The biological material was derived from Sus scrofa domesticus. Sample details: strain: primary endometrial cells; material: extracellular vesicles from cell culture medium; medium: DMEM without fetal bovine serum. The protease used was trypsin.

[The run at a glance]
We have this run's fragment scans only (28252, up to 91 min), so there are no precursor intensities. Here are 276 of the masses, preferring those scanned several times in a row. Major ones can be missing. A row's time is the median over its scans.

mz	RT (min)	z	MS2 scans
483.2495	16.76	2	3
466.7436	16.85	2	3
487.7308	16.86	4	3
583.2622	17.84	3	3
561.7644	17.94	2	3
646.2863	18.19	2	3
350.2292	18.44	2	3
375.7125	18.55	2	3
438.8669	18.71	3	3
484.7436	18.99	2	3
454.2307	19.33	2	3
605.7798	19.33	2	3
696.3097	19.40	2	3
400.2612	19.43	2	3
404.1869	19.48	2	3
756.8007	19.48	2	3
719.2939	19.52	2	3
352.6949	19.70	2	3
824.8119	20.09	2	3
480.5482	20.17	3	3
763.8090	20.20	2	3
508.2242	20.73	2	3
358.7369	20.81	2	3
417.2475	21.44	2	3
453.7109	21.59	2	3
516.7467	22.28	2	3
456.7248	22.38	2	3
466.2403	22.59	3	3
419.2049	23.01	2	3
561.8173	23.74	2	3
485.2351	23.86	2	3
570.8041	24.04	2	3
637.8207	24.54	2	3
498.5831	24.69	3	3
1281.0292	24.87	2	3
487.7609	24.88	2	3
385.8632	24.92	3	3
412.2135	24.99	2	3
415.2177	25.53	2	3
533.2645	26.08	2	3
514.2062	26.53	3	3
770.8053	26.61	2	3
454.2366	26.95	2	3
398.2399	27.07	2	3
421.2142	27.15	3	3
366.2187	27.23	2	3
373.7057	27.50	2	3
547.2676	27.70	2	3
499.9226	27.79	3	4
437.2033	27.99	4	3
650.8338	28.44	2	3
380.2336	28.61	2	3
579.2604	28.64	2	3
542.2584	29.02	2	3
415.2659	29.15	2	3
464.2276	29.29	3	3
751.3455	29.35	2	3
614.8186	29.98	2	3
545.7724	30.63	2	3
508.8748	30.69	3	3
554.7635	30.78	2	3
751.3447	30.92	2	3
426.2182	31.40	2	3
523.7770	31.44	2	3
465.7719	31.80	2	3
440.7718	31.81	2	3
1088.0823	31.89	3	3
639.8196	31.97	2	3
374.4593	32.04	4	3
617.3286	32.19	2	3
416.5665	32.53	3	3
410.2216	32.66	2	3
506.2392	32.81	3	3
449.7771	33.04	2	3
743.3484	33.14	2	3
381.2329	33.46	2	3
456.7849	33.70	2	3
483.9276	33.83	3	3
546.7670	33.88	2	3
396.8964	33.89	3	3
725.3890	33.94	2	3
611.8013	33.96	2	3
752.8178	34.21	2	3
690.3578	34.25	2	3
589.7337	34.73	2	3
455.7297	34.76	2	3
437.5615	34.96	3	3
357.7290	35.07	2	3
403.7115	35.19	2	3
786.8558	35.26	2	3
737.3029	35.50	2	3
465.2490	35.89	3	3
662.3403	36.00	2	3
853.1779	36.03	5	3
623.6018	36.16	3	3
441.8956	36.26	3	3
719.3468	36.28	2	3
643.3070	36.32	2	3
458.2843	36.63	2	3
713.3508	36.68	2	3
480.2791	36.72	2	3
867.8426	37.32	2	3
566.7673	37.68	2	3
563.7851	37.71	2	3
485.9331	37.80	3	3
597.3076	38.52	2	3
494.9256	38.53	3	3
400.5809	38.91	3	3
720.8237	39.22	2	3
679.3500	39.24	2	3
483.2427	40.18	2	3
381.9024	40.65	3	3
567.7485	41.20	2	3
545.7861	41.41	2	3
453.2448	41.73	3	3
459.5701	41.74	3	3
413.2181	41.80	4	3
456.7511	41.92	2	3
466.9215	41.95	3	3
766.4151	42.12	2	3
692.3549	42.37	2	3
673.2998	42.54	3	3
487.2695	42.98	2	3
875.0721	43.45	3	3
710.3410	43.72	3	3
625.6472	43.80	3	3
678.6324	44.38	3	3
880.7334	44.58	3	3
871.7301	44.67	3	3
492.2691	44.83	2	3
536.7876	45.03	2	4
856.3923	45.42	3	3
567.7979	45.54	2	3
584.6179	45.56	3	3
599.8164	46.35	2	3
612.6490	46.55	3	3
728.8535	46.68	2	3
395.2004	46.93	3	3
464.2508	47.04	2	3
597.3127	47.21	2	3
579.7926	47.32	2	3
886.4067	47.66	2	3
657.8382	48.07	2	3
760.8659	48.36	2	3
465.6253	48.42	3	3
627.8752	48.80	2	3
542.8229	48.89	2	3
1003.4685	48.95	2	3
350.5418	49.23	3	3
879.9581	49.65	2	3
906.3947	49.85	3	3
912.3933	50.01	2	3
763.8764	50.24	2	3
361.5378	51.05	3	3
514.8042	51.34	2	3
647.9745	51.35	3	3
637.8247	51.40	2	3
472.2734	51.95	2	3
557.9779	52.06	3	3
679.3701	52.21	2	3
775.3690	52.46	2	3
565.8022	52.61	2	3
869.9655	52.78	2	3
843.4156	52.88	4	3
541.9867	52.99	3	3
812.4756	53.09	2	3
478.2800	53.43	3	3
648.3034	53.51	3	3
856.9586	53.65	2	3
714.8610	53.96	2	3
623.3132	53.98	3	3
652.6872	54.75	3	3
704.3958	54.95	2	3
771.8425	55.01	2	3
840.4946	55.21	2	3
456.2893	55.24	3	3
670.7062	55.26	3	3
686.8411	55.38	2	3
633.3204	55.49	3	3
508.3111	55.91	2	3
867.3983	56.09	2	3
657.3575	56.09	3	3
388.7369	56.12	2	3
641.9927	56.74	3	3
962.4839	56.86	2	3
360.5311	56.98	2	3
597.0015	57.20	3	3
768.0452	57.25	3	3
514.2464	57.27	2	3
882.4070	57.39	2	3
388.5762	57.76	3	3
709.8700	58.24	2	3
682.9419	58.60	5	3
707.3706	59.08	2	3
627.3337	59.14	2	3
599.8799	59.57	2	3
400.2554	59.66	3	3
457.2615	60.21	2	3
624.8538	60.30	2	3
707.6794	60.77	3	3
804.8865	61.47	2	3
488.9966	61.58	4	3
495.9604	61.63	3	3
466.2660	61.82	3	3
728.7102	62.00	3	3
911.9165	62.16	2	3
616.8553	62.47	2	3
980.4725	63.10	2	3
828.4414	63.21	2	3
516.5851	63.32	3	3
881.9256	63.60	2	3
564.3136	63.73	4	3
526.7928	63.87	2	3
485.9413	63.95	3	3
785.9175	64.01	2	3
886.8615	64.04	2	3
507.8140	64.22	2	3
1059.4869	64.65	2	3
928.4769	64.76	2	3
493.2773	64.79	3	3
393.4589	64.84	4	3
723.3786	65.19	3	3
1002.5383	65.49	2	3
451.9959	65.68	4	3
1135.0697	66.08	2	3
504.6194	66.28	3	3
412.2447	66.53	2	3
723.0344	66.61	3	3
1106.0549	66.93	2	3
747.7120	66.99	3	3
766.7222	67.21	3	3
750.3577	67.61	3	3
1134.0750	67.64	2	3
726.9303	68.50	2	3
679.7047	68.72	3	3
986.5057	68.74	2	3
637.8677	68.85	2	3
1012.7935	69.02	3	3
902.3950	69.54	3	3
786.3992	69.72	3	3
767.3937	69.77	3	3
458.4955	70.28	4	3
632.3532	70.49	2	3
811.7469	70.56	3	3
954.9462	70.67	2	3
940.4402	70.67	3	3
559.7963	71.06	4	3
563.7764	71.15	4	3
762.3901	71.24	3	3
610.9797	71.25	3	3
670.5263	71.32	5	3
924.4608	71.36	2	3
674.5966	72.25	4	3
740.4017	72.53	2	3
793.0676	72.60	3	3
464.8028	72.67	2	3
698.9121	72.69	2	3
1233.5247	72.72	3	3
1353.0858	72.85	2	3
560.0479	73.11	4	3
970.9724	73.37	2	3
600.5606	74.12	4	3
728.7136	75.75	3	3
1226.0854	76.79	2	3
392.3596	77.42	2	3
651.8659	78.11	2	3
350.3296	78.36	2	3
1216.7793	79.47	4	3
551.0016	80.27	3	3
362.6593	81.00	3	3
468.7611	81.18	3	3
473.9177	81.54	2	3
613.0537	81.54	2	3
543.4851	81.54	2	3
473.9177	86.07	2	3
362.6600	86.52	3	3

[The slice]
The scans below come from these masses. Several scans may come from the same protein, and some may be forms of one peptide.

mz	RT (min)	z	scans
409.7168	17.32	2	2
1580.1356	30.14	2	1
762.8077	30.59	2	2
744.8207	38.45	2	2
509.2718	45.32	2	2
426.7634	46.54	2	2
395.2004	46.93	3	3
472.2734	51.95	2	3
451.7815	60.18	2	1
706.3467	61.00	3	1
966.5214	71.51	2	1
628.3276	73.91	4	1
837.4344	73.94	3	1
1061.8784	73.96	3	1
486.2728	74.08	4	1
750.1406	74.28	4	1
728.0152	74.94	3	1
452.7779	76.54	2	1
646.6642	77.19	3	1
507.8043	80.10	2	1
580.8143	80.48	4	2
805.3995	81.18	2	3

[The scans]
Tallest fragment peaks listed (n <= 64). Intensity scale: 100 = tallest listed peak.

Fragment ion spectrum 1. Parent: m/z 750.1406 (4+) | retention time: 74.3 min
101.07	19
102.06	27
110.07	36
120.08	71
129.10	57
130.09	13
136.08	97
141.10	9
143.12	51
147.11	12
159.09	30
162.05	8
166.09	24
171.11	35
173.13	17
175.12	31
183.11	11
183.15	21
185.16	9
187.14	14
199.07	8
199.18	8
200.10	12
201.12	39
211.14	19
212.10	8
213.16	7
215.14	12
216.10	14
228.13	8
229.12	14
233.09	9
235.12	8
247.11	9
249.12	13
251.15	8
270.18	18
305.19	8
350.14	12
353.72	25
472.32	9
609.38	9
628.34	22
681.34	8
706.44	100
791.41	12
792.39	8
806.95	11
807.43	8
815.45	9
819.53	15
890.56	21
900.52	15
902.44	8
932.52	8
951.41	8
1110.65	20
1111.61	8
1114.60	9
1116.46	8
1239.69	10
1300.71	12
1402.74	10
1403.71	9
Candidate sequences:
#1 GIVM[Oxidation]DSGDGVTHTVPIYEGYALPHAILR	85%
#2 GIVMDSGDGVTH[Oxidation]TVPIYEGYALPHAILR	5%
Ions assigned for the first candidate: y1 (175.12); y4 (472.32); y5 (609.38); y5++ (305.19); y6 (706.44); y6++ (353.72); y7 (819.53); y8 (890.56); y10 (1110.65); y11 (1239.69); y12 (1402.74); y14++ (806.95); b2 (171.11); b3 (270.18); a2 (143.12); internal VT-CO (173.13); internal VT-H2O (183.11); internal PI-CO (183.15); internal IV-CO (185.16); internal VT (201.12); internal PI (211.14); internal IV (213.16); internal PH (235.12); internal VM[Oxidation] (247.11); internal YEG (350.14); immonium E (102.06); immonium H (110.07); immonium Y (136.08)

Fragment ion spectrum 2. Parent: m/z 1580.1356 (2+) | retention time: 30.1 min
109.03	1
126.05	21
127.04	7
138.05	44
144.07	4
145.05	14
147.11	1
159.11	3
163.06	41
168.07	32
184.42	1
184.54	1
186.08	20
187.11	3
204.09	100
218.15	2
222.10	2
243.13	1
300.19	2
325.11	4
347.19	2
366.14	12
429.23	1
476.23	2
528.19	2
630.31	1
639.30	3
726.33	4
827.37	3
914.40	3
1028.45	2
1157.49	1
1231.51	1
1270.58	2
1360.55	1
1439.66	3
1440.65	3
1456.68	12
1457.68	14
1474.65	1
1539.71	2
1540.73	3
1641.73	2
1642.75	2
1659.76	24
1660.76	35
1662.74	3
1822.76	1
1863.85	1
Candidate sequences:
#1 SVLEN[Glycan:HexNAc2Hex8]STSYEEAK	90%
Ions assigned: y1 (147.11); y2 (218.15); y3 (347.19); y4 (476.23); y5 (639.30); y6 (726.33); y7 (827.37); y8 (914.40); y9 (1028.45); y10 (1157.49); y11 (1270.58); b2 (187.11); b3 (300.19); b4 (429.23); b6 (630.31); a2 (159.11); ox HexNAc fragment (138.05); ox HexNAc fragment (144.07); ox HexNAc-2H2O (168.07); ox HexNAc-H2O (186.08); ox HexNAc (204.09); ox HexHexNAc (366.14); ox Hex2HexNAc (528.19); Y0 (1456.68); Y1 (1659.76); internal LE (243.13); Y0 M+1 (1457.68); Y1 M+1 (1660.76)

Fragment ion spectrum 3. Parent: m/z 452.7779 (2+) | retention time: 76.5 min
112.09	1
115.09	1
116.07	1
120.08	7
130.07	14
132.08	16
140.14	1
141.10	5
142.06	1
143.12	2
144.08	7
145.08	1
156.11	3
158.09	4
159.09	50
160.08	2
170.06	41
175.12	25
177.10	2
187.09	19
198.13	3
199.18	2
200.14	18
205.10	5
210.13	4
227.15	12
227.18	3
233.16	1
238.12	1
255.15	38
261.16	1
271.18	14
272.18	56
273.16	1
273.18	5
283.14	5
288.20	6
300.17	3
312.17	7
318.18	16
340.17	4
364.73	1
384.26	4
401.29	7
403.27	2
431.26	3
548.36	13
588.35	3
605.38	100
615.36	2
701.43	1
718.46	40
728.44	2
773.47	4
Candidate sequences:
#1 WIGFILR	90%
Ions assigned: y1 (175.12); y2 (288.20); y3 (401.29); y4 (548.36); y5 (605.38); y6 (718.46); b2 (300.17); y1-NH3 (158.09); y2-NH3 (271.18); y3-NH3 (384.26); y5-NH3 (588.35); y6-NH3 (701.43); a2 (272.18); internal GF-CO (177.10); internal IL-CO (199.18); internal GF (205.10); internal IL (227.18); internal FI-CO (233.16); internal FI (261.16); internal IGF (318.18); internal IGFI (431.26); immonium R-NH3 (112.09); immonium F (120.08); immonium W (159.09)

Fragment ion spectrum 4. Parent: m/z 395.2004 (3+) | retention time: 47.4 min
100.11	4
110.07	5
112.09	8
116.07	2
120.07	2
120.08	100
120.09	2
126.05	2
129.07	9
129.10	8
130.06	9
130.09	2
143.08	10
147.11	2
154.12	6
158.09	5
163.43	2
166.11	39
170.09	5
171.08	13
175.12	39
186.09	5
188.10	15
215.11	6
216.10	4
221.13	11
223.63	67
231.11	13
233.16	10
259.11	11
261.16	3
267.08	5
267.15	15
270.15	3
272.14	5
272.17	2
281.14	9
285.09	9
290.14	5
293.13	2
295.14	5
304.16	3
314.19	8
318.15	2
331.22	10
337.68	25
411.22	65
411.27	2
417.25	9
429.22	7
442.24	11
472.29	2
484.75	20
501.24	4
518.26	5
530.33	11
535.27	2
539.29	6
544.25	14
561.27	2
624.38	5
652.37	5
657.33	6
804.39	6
Candidate sequences:
#1 NTFFLDDRR	99%
Ions assigned: y1 (175.12); y2 (331.22); y2++ (166.11); y3++ (223.63); y4 (561.27); y4++ (281.14); y5++ (337.68); y6++ (411.22); y7++ (484.75); y8++ (535.27); b2 (216.10); y1-NH3 (158.09); y2-NH3 (314.19); y3-NH3 (429.22); y3-NH3++ (215.11); y4-NH3 (544.25); y4-H2O++ (272.14); y5-NH3 (657.33); y6-NH3 (804.39); a2 (188.10); internal FL-CO (233.16); internal FL (261.16); internal FF-CO (267.15); internal FF (295.14); immonium R-NH3 (112.09); immonium F (120.08)

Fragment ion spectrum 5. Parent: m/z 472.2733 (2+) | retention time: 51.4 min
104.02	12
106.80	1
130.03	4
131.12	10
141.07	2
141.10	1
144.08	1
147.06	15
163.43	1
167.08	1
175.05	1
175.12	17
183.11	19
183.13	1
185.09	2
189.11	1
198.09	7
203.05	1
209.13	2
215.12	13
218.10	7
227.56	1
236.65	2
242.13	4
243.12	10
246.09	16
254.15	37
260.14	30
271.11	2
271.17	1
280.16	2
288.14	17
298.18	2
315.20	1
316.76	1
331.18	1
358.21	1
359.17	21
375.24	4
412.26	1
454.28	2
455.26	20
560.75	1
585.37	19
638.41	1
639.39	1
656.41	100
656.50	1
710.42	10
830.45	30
Candidate sequences:
#1 LC[+71.0371]AIPSLR	90%
Ions assigned: y1 (175.12); y3 (375.24); y4++ (236.65); y5 (585.37); y6 (656.41); y7 (830.45); b2 (288.14); b3 (359.17); y2-NH3 (271.17); y3-NH3 (358.21); y4-H2O (454.28); y4-NH3 (455.26); y6-NH3 (639.39); a2 (260.14); a3 (331.18); internal PS-H2O (167.08); internal PS (185.09); internal C[+71.0371]A-CO (218.10); internal C[+71.0371]A (246.09); internal IPS-H2O (280.16); internal IPS (298.18)

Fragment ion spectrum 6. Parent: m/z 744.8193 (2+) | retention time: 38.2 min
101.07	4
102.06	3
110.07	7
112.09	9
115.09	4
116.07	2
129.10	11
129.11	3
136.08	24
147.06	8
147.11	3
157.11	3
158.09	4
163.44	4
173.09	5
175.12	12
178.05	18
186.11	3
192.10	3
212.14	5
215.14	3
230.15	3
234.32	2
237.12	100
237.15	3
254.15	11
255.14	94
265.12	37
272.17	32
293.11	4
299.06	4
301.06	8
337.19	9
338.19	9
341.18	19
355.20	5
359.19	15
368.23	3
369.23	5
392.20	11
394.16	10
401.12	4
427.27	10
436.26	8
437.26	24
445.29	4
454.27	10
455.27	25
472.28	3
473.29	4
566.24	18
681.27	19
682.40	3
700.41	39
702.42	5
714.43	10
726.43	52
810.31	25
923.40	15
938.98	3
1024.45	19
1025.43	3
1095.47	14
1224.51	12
Candidate sequences:
#1 TYEATLEDC[+71.0371]C[+71.0371]AK	90%
Ions assigned: y1 (147.11); y3 (392.20); y5 (681.27); y6 (810.31); y8 (1024.45); y9 (1095.47); y10 (1224.51); b2 (265.12); b3 (394.16); b5 (566.24); b8 (923.40); y1-H2O (129.10); a2 (237.12); immonium E (102.06); immonium Y (136.08)

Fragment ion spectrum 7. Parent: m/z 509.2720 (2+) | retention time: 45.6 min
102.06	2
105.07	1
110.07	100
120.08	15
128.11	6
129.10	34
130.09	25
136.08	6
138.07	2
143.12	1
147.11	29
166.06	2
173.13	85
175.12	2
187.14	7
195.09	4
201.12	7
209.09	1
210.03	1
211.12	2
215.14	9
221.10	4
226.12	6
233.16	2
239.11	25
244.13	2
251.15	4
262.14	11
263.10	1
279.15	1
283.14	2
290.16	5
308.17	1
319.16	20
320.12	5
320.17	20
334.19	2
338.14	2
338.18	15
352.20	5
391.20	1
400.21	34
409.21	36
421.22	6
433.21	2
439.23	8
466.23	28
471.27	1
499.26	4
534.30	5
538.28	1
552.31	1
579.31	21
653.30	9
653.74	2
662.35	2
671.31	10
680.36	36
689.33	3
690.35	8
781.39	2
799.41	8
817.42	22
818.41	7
Candidate sequences:
#1 SIHTLFGDK	50%
#2 SLHTLFGDK	50%
Ions assigned for the first candidate: y1 (147.11); y2 (262.14); y3 (319.16); y4 (466.23); y5 (579.31); y5++ (290.16); y6 (680.36); y7 (817.42); y7++ (409.21); b2 (201.12); b3 (338.18); b4 (439.23); b5 (552.31); y1-H2O (129.10); y1-NH3 (130.09); y2-H2O (244.13); y6-H2O (662.35); y7-H2O (799.41); y7-H2O++ (400.21); b3-H2O (320.17); b4-H2O (421.22); b5-H2O (534.30); a2 (173.13); internal TL-CO (187.14); internal HT-CO (211.12); internal TL (215.14); internal HT-H2O (221.10); internal HT (239.11); internal IH (251.15); internal FGD (320.12); internal IHT-H2O (334.19); internal IHT (352.20); internal LFGD (433.21); internal HTLF (499.26); immonium H (110.07); immonium F (120.08)

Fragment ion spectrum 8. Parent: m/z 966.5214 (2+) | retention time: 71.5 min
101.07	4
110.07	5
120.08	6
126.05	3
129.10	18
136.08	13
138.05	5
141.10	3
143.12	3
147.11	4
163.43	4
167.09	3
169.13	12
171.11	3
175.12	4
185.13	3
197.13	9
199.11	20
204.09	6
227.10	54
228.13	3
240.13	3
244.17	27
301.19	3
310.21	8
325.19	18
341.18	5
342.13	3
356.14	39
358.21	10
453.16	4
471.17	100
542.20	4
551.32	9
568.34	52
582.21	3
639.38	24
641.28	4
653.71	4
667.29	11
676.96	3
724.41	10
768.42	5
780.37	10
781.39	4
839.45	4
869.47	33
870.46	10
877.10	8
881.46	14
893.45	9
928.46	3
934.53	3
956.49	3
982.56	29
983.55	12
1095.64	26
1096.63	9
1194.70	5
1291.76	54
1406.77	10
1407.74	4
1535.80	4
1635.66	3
Candidate sequences:
#1 VAPEES[Formyl]PVLLTEAPLNPK	70%
#2 [Formyl]-VAPEESPVLLTEAPLNPK	20%
Ions assigned for the first candidate: y1 (147.11); y2 (244.17); y3 (358.21); y5 (568.34); y6 (639.38); y7 (768.42); y8 (869.47); y9 (982.56); y10 (1095.64); y11 (1194.70); y12 (1291.76); y13 (1406.77); y14 (1535.80); y16++ (881.46); b2 (171.11); b6 (641.28); y1-H2O (129.10); y3-NH3 (341.18); y5-NH3 (551.32); a2 (143.12); internal PV-CO (169.13); internal PV (197.13); internal PE-CO (199.11); internal PE (227.10); internal LN (228.13); internal PVL (310.21); internal PLN (325.19); internal ES[Formyl]P (342.13); internal PEE (356.14); internal PEES[Formyl] (471.17)

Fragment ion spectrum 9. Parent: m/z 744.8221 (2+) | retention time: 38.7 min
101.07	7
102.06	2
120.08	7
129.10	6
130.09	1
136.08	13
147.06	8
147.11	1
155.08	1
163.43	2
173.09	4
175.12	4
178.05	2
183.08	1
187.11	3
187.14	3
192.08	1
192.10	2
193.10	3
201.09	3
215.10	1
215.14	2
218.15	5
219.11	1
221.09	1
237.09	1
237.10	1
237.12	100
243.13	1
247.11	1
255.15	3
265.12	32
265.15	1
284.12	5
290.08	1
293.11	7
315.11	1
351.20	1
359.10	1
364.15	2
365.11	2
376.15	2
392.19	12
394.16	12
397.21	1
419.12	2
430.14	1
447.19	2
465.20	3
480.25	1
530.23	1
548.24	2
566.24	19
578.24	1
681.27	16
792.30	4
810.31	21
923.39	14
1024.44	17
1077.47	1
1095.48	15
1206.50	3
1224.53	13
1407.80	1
The same precursor as scan 6. Shared peaks include scan 6's b8, y1, y3, y5, y6, y8, y9 and y10.
Candidate sequences:
#1 TYEATLEDC[+71.0371]C[+71.0371]AK	90%
Ions assigned: y1 (147.11); y2 (218.15); y3 (392.19); y5 (681.27); y6 (810.31); y8 (1024.44); y9 (1095.48); y9++ (548.24); y10 (1224.53); b2 (265.12); b3 (394.16); b4 (465.20); b5 (566.24); b8 (923.39); y1-H2O (129.10); y1-NH3 (130.09); y6-H2O (792.30); y9-H2O (1077.47); y10-H2O (1206.50); b2-H2O (247.11); b3-H2O (376.15); b4-H2O (447.19); a2 (237.12); internal AT-H2O (155.08); internal AT (173.09); internal EA-H2O (183.08); internal TL-CO (187.14); internal EA (201.09); internal TL (215.14); internal LE (243.13); internal DC[+71.0371] (290.08); internal YE (293.11); internal YEA (364.15); internal EDC[+71.0371] (419.12); immonium E (102.06); immonium Y (136.08)

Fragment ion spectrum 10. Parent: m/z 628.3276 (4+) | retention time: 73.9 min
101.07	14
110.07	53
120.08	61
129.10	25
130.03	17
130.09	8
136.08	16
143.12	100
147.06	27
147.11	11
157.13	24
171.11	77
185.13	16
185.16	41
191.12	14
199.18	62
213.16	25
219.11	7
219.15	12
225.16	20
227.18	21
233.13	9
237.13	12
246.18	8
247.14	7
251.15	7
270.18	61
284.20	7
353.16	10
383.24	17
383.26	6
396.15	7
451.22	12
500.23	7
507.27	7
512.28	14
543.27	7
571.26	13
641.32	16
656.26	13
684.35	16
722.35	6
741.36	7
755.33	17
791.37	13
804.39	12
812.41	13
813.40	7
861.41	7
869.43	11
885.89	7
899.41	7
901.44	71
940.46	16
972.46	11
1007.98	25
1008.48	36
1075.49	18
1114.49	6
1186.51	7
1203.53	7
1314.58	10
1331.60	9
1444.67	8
Candidate sequences:
#1 GLVLIAFSQHLQQC[+71.0371]PYEEHVK	90%
Ions assigned: y1 (147.11); y2 (246.18); y3 (383.24); y4 (512.28); y5 (641.32); y6 (804.39); y7 (901.44); y7++ (451.22); y8 (1075.49); y10 (1331.60); y12++ (791.37); y15++ (972.46); y16++ (1007.98); b2 (171.11); b3 (270.18); b4 (383.26); y1-H2O (129.10); y1-NH3 (130.09); y9-NH3 (1186.51); y10-NH3 (1314.58); a2 (143.12); internal IA-CO (157.13); internal IA (185.13); internal LV-CO (185.16); internal AF-CO (191.12); internal LI-CO (199.18); internal LV (213.16); internal AF (219.11); internal LI (227.18); internal HV (237.13); internal HL (251.15); internal SQH (353.16); internal EEH (396.15); internal FSQH (500.23); internal QHLQ (507.27); internal PYEEH (656.26); internal PYEEHV (755.33); immonium Q (101.07); immonium H (110.07); immonium F (120.08); immonium Y (136.08); y16++ M+1 (1008.48)

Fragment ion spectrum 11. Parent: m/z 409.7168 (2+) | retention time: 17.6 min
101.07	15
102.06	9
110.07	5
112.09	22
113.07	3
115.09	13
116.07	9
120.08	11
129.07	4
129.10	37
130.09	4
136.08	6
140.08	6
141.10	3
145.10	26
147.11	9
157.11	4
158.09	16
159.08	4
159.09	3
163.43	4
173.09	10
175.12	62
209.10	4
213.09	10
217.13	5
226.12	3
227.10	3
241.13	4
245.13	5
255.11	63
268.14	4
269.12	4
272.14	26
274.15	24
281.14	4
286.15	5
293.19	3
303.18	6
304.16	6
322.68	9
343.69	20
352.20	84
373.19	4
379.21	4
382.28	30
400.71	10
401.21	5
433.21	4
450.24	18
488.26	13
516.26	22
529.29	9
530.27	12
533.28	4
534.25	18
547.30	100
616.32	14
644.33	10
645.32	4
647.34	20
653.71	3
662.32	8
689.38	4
Candidate sequences:
#1 RDPAFGR	95%
Ions assigned: y1 (175.12); y3 (379.21); y4 (450.24); y5 (547.30); y5++ (274.15); y6 (662.32); b2 (272.14); y1-H2O (157.11); y1-NH3 (158.09); y5-NH3 (530.27); b2-NH3 (255.11); prec-H2O++ (400.71); prec-NH3++ (401.21); internal DP (213.09); internal PAFG (373.19); immonium R-NH3 (112.09); immonium F (120.08)

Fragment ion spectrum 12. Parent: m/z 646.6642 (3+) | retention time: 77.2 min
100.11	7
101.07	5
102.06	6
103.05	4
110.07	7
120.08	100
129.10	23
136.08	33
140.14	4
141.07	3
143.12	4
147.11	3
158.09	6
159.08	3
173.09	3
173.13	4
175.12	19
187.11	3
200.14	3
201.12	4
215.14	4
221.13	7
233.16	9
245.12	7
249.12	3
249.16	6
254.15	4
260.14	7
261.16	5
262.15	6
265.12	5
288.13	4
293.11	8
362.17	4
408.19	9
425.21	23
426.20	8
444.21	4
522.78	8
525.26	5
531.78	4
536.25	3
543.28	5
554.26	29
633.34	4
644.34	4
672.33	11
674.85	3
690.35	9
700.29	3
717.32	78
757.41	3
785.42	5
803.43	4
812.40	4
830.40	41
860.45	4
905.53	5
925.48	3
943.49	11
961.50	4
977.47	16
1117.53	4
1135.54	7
Candidate sequences:
#1 EAKDVFLGTFLYEYSR	90%
Ions assigned: y1 (175.12); y2 (262.15); y3 (425.21); y4 (554.26); y5 (717.32); y6 (830.40); y7 (977.47); y9 (1135.54); b4 (444.21); b5 (543.28); b6 (690.35); b7 (803.43); b8 (860.45); b9 (961.50); y1-NH3 (158.09); y2-NH3 (245.12); y3-NH3 (408.19); y4-H2O (536.25); y5-NH3 (700.29); y6-H2O (812.40); y9-H2O (1117.53); b4-H2O (426.20); b5-H2O (525.26); b6-H2O (672.33); b7-H2O (785.42); b9-H2O (943.49); a1 (102.06); a2 (173.09); internal GT-H2O (141.07); internal GT (159.08); internal AK (200.14); internal TF-CO (221.13); internal FL-CO (233.16); internal TF (249.12); internal FL (261.16); internal YE-CO (265.12); internal YE (293.11); internal DVF (362.17); immonium F (120.08); immonium Y (136.08)

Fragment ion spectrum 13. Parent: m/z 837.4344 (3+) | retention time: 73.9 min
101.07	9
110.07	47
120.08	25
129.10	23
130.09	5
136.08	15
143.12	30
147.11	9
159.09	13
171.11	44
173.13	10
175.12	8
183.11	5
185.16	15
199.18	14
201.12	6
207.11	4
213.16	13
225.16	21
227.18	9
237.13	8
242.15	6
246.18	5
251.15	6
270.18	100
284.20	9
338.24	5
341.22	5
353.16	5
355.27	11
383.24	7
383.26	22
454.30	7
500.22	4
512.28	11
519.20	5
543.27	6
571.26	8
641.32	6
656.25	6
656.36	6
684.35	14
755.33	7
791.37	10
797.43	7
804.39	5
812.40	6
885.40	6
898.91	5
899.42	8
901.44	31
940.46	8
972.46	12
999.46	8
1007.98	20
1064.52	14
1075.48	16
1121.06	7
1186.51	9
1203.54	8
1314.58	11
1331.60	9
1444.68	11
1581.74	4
The same neutral mass as scan 10, in a different charge state and at about the same time. Recurring here: that scan's y5, y6, y7, y8, y10, y12++, y15++ and y16++.
Candidate sequences:
#1 GLVLIAFSQHLQQC[+71.0371]PYEEHVK	90%
Ions assigned: y1 (147.11); y2 (246.18); y3 (383.24); y4 (512.28); y5 (641.32); y6 (804.39); y7 (901.44); y8 (1075.48); y9 (1203.54); y10 (1331.60); y11 (1444.68); y12 (1581.74); y12++ (791.37); y14++ (898.91); y15++ (972.46); y16++ (1007.98); y18++ (1121.06); b2 (171.11); b3 (270.18); b4 (383.26); b18++ (1064.52); y1-H2O (129.10); y1-NH3 (130.09); y9-NH3 (1186.51); y10-NH3 (1314.58); y16-NH3++ (999.46); a2 (143.12); a4 (355.27); internal LV-CO (185.16); internal LI-CO (199.18); internal LV (213.16); internal LI (227.18); internal HV (237.13); internal LQ (242.15); internal HL (251.15); internal SQH (353.16); internal FSQH (500.22); internal PYEE (519.20); internal PYEEHV (755.33); immonium Q (101.07); immonium H (110.07); immonium F (120.08); immonium Y (136.08); y14++ M+1 (899.42)

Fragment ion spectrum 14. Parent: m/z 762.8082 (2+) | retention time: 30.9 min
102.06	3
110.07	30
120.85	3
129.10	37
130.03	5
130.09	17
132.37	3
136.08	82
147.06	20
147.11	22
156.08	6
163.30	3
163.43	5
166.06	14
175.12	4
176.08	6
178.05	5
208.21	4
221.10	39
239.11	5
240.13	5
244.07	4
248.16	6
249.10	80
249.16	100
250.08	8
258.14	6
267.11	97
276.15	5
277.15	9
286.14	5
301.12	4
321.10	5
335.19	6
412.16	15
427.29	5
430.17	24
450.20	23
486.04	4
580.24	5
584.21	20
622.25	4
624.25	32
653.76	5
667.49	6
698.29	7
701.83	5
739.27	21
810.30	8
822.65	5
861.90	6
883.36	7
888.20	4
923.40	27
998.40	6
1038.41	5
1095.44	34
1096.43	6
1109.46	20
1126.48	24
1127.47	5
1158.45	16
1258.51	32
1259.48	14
Candidate sequences:
#1 EHYGDLADC[+71.0371]C[+71.0371]EK	90%
Ions assigned: y1 (147.11); y2 (276.15); y3 (450.20); y4 (624.25); y5 (739.27); y7 (923.40); y9 (1095.44); y10 (1258.51); y11++ (698.29); b2 (267.11); b3 (430.17); y1-H2O (129.10); y1-NH3 (130.09); y2-H2O (258.14); b2-H2O (249.10); b3-H2O (412.16); b5-H2O (584.21); b8-H2O (883.36); a1 (102.06); a2 (239.11); internal GDL (286.14); immonium H (110.07); immonium Y (136.08)

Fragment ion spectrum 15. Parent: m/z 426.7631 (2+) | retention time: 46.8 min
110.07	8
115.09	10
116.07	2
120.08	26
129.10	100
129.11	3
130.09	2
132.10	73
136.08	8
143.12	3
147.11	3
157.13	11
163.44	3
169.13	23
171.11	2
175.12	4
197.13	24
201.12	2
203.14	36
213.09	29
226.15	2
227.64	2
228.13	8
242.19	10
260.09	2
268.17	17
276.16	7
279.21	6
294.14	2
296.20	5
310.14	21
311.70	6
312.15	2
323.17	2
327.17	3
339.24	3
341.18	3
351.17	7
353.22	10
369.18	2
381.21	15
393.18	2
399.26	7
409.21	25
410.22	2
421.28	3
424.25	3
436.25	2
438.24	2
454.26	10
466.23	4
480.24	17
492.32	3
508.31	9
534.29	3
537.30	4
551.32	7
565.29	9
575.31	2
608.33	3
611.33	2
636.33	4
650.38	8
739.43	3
Candidate sequences:
#1 LKPDPVAL	99%
Ions assigned: y1 (132.10); y2 (203.14); y4 (399.26); y6 (611.33); y7 (739.43); b2 (242.19); b3 (339.24); b4 (454.26); b4++ (227.64); b5 (551.32); b5++ (276.16); b6 (650.38); b4-H2O (436.25); b5-NH3 (534.29); internal PVA (268.17); internal PDP (310.14); internal DPV (312.15); internal KPD (341.18); internal PDPV (409.21); internal PDPVA (480.24)

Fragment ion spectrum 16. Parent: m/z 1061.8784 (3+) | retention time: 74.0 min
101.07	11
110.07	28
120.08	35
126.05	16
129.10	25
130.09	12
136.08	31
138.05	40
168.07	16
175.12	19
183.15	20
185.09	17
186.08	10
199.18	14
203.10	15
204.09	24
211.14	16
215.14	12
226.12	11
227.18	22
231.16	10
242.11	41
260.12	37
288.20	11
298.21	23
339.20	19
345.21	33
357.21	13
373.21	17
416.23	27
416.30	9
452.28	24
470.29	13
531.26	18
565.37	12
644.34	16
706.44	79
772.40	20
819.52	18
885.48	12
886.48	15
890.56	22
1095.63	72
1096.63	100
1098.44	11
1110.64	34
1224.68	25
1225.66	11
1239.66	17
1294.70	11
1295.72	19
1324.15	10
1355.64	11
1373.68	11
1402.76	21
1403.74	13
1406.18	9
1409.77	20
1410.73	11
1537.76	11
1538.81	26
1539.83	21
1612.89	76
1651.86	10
Relative to scan 1, this peptide measures about 186.08 Da heavier. Recurring here: that scan's y1, y6, y7, y8, y10 and y12.
Candidate sequences:
#1 TTGIVMDSGDGVTHTVPIYEGYALPHAILR	90%
Ions assigned: y1 (175.12); y2 (288.20); y6 (706.44); y7 (819.52); y8 (890.56); y10 (1110.64); y12 (1402.76); y14 (1612.89); b2 (203.10); b3 (260.12); b4 (373.21); y6-NH3++ (345.21); b2-H2O (185.09); b3-H2O (242.11); internal AIL (298.21); immonium H (110.07); immonium Y (136.08)

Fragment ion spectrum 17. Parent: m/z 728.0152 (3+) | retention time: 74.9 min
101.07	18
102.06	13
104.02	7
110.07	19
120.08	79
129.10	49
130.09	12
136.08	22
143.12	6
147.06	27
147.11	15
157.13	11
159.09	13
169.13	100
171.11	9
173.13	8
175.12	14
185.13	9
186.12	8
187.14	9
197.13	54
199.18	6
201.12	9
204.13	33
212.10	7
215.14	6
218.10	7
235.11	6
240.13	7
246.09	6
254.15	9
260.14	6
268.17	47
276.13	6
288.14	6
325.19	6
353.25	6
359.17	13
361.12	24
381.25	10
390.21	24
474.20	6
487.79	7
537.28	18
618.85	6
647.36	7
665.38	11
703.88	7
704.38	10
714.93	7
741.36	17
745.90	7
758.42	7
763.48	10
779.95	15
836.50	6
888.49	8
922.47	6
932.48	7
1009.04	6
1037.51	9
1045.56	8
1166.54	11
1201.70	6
Candidate sequences:
#1 PVALC[+71.0371]ADFQEDEQKFWGK	90%
Ions assigned: y1 (147.11); y2 (204.13); y3 (390.21); y4 (537.28); y5 (665.38); y7 (922.47); y8 (1037.51); y9 (1166.54); b2 (197.13); b3 (268.17); b4 (381.25); b7 (741.36); y1-H2O (129.10); y1-NH3 (130.09); y2-H2O (186.12); a2 (169.13); a4 (353.25); internal VA-CO (143.12); internal AL-CO (157.13); internal VA (171.11); internal AL (185.13); internal C[+71.0371]A-CO (218.10); internal C[+71.0371]A (246.09); internal LC[+71.0371]-CO (260.14); internal FQ (276.13); internal LC[+71.0371] (288.14); internal ALC[+71.0371] (359.17); internal C[+71.0371]AD (361.12); internal LC[+71.0371]AD (474.20); immonium Q (101.07); immonium E (102.06); immonium F (120.08); immonium W (159.09)

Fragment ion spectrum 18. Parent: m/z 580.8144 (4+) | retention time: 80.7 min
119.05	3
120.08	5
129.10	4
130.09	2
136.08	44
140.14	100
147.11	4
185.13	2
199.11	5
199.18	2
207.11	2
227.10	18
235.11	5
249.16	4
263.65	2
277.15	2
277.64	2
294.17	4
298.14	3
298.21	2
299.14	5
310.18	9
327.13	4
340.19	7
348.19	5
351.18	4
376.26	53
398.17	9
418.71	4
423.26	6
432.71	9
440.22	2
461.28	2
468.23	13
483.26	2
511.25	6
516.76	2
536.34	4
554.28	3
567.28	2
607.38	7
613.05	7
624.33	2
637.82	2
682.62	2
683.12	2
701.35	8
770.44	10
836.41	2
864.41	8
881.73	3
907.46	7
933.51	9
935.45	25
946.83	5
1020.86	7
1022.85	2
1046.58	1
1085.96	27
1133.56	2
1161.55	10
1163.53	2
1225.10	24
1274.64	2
Candidate sequences:
#1 RHPYFYAPELLYYAIIYK	90%
Ions assigned: y1 (147.11); y2 (310.18); y3 (423.26); y4 (536.34); y5 (607.38); y6 (770.44); y7 (933.51); y8 (1046.58); b2 (294.17); b4 (554.28); b4++ (277.64); b5 (701.35); b5++ (351.18); b6 (864.41); b6++ (432.71); b7 (935.45); b7++ (468.23); b8++ (516.76); b9 (1161.55); b10++ (637.82); y1-H2O (129.10); y1-NH3 (130.09); a7 (907.46); internal APE (298.14); internal AII (298.21); internal PEL (340.19); internal YAI (348.19); internal YYA (398.17); internal LYY (440.22); internal YAII (461.28); internal LYYA (511.25); immonium F (120.08); immonium Y (136.08)

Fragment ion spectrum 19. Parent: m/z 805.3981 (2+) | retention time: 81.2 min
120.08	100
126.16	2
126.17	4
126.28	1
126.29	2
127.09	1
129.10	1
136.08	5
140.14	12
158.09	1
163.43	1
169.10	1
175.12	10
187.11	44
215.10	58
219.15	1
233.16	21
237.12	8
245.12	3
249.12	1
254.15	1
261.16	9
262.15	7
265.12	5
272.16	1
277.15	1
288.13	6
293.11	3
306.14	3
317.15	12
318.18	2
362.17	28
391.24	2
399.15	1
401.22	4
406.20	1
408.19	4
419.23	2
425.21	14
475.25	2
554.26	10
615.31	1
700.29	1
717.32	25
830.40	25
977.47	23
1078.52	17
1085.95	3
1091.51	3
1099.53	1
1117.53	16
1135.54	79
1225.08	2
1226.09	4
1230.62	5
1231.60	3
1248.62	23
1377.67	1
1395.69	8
Relative to scan 12, this peptide measures about 328.19 Da lighter. Recurring here: scan 12's y1, y2, y3, y4, y5, y6, y7 and y9. Shifted by that mass: that scan's b7 to 475.25 (b4 here).
Candidate sequences:
#1 DVFLGTFLYEYSR	99%
Ions assigned: y1 (175.12); y2 (262.15); y3 (425.21); y4 (554.26); y5 (717.32); y6 (830.40); y7 (977.47); y8 (1078.52); y9 (1135.54); y10 (1248.62); y11 (1395.69); b2 (215.10); b3 (362.17); b4 (475.25); y1-NH3 (158.09); y2-NH3 (245.12); y3-NH3 (408.19); y5-NH3 (700.29); y9-H2O (1117.53); y10-H2O (1230.62); y10-NH3 (1231.60); y11-H2O (1377.67); b6-H2O (615.31); a2 (187.11); internal FL-CO (233.16); internal TF (249.12); internal LGT-H2O (254.15); internal FL (261.16); internal YE-CO (265.12); internal LGT (272.16); internal LY (277.15); internal GTF-H2O (288.13); internal YE (293.11); internal GTF (306.14); internal FLG (318.18); internal LYE (406.20); internal FLGT (419.23); immonium F (120.08); immonium Y (136.08)

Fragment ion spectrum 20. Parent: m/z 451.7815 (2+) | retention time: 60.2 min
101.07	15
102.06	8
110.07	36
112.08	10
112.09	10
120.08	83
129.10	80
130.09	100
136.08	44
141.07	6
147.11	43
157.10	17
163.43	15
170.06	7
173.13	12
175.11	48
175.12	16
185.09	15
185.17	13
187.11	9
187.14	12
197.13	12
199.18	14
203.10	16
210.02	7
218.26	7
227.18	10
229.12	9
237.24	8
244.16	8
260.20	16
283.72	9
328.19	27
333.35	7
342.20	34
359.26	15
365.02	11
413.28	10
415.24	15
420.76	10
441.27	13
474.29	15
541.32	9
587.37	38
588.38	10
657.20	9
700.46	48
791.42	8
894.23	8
Candidate sequences:
#1 TTLIDVIK	99%
Ions assigned: y1 (147.11); y2 (260.20); y3 (359.26); y4 (474.29); y5 (587.37); y6 (700.46); b2 (203.10); y1-H2O (129.10); y1-NH3 (130.09); b2-H2O (185.09); a2 (175.11); internal IDV (328.19); internal LID (342.20); internal LIDV (441.27)

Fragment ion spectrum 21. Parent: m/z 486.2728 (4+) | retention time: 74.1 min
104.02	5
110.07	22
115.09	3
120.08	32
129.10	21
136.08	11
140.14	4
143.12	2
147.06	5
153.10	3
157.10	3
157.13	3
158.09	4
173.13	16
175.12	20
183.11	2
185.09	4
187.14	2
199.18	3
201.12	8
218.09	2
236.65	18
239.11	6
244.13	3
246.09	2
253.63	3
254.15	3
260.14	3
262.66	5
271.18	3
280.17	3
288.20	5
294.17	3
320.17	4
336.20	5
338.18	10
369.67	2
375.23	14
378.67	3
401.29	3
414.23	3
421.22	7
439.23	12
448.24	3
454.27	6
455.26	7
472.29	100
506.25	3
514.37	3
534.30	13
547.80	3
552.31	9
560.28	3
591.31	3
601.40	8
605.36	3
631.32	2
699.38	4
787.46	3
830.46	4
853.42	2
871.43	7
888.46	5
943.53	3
Against scan 5, this peptide measures about 998.53 Da heavier. Recurring here: scan 5's y1, y3, y4++ and y7.
Candidate sequences:
#1 SIHTLFGDKLC[+71.0371]AIPSLR	90%
Ions assigned: y1 (175.12); y2 (288.20); y3 (375.23); y4 (472.29); y4++ (236.65); y7 (830.46); b2 (201.12); b3 (338.18); b4 (439.23); b5 (552.31); b6 (699.38); b8 (871.43); y1-NH3 (158.09); y2-NH3 (271.18); y4-H2O (454.27); y4-NH3 (455.26); b2-H2O (183.11); b3-H2O (320.17); b4-H2O (421.22); b5-H2O (534.30); b8-H2O (853.42); a2 (173.13); internal PS-CO (157.10); internal PS (185.09); internal C[+71.0371]A-CO (218.09); internal HT (239.11); internal DK (244.13); internal C[+71.0371]A (246.09); internal GDKL (414.23); immonium H (110.07); immonium F (120.08)

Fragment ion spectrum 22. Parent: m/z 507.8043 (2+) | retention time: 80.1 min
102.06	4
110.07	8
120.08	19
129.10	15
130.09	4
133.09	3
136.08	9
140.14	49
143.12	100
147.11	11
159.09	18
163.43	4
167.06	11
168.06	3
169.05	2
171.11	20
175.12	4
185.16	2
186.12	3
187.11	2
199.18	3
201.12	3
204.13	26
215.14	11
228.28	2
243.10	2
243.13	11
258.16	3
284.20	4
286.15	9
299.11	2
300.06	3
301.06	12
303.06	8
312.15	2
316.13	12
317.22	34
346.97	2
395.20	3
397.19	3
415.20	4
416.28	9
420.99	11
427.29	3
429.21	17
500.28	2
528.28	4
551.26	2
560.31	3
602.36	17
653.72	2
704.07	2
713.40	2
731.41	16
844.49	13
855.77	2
Candidate sequences:
#1 GILEWVLGK	99%
Ions assigned: y1 (147.11); y2 (204.13); y3 (317.22); y4 (416.28); y5 (602.36); y6 (731.41); y7 (844.49); b2 (171.11); b3 (284.20); y1-H2O (129.10); y1-NH3 (130.09); y2-H2O (186.12); y2-NH3 (187.11); y6-H2O (713.40); a2 (143.12); internal LE-CO (215.14); internal LE (243.13); internal WV-CO (258.16); internal WV (286.15); internal EW (316.13); internal EWV-H2O (397.19); internal EWV (415.20); internal LEW (429.21); internal LEWV (528.28); immonium E (102.06); immonium W (159.09)

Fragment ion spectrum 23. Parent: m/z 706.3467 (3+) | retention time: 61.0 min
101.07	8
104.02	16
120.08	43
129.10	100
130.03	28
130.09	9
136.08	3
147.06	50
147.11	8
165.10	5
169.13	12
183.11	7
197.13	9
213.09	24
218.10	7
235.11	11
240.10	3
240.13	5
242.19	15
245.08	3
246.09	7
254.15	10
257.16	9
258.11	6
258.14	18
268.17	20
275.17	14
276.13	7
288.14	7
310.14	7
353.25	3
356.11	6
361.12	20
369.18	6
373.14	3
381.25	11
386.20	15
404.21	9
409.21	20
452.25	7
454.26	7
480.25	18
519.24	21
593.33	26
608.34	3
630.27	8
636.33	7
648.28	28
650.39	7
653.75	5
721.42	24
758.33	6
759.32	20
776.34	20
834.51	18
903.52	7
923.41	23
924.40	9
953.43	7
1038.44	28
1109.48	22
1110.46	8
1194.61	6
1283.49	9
Relative to scan 15, this peptide measures about 1264.51 Da heavier. Shared peaks include scan 15's b2, b4 and b6.
Candidate sequences:
#1 LKPDPVALC[+71.0371]ADFQEDEQK	90%
Ions assigned: y1 (147.11); y2 (275.17); y3 (404.21); y4 (519.24); y5 (648.28); y6 (776.34); y7 (923.41); y8 (1038.44); y9 (1109.48); b2 (242.19); b4 (454.26); b6 (650.39); b7 (721.42); b8 (834.51); b11 (1194.61); y1-H2O (129.10); y1-NH3 (130.09); y2-H2O (257.16); y2-NH3 (258.14); y3-H2O (386.20); y5-H2O (630.27); y6-H2O (758.33); y6-NH3 (759.32); internal PV-CO (169.13); internal PV (197.13); internal PD (213.09); internal C[+71.0371]A-CO (218.10); internal QE-H2O (240.10); internal ED (245.08); internal C[+71.0371]A (246.09); internal QE (258.11); internal PVA (268.17); internal FQ (276.13); internal LC[+71.0371] (288.14); internal PDP (310.14); internal C[+71.0371]AD (361.12); internal QED (373.14); internal PDPV (409.21); internal PDPVA (480.25); internal PDPVAL (593.33); immonium Q (101.07); immonium F (120.08)

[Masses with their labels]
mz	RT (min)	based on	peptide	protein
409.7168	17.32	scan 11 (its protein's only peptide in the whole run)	RDPAFGR	HSP90AA1 (rests on one peptide)
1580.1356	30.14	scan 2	SVLEN[Glycan:HexNAc2Hex8]STSYEEAK	FRG1
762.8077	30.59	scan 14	EHYGDLADC[+71.0371]C[+71.0371]EK	ALB
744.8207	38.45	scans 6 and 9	TYEATLEDC[+71.0371]C[+71.0371]AK	a variant or close relative of ALB
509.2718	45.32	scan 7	SIHTLFGDK (I or L uncertain)	ALB
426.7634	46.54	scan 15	LKPDPVAL	ALB
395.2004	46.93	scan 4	NTFFLDDRR	FRG1
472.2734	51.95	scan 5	LC[+71.0371]AIPSLR	ALB
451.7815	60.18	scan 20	TTLIDVIK	FRG1
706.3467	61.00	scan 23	LKPDPVALC[+71.0371]ADFQEDEQK	ALB
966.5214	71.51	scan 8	VAPEES[Formyl]PVLLTEAPLNPK (site uncertain)	a variant or close relative of ACTB
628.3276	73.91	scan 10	GLVLIAFSQHLQQC[+71.0371]PYEEHVK	ALB
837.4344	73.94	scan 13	GLVLIAFSQHLQQC[+71.0371]PYEEHVK	ALB
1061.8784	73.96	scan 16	TTGIVMDSGDGVTHTVPIYEGYALPHAILR	ACTB
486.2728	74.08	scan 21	SIHTLFGDKLC[+71.0371]AIPSLR	ALB
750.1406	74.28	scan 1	GIVM[Oxidation]DSGDGVTHTVPIYEGYALPHAILR (site uncertain)	ACTB
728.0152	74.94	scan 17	PVALC[+71.0371]ADFQEDEQKFWGK	ALB
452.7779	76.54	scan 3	WIGFILR	FRG1
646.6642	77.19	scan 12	EAKDVFLGTFLYEYSR	a variant or close relative of ALB
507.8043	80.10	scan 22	GILEWVLGK	FRG1
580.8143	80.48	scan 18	RHPYFYAPELLYYAIIYK	ALB
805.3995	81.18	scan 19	DVFLGTFLYEYSR	a variant or close relative of ALB

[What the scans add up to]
- Scans 1, 8 and 16: 3 peptides of Actin, cytoplasmic 1 (ACTB, Q6QAQ1) or of its close relatives.
- Scans 2, 3, 4, 20 and 22: 5 peptides of Acid ceramidase (FRG1, A0A8D0NXU0). These scans cover residues 363-371, 376-395, 454-462 and 499-506 of its 523 residues.
- Scans 5, 6, 7, 9, 10, 12, 13, 14, 15, 17, 18, 19, 21 and 23: 12 peptides of Albumin (ALB, P08835) or of its close relatives.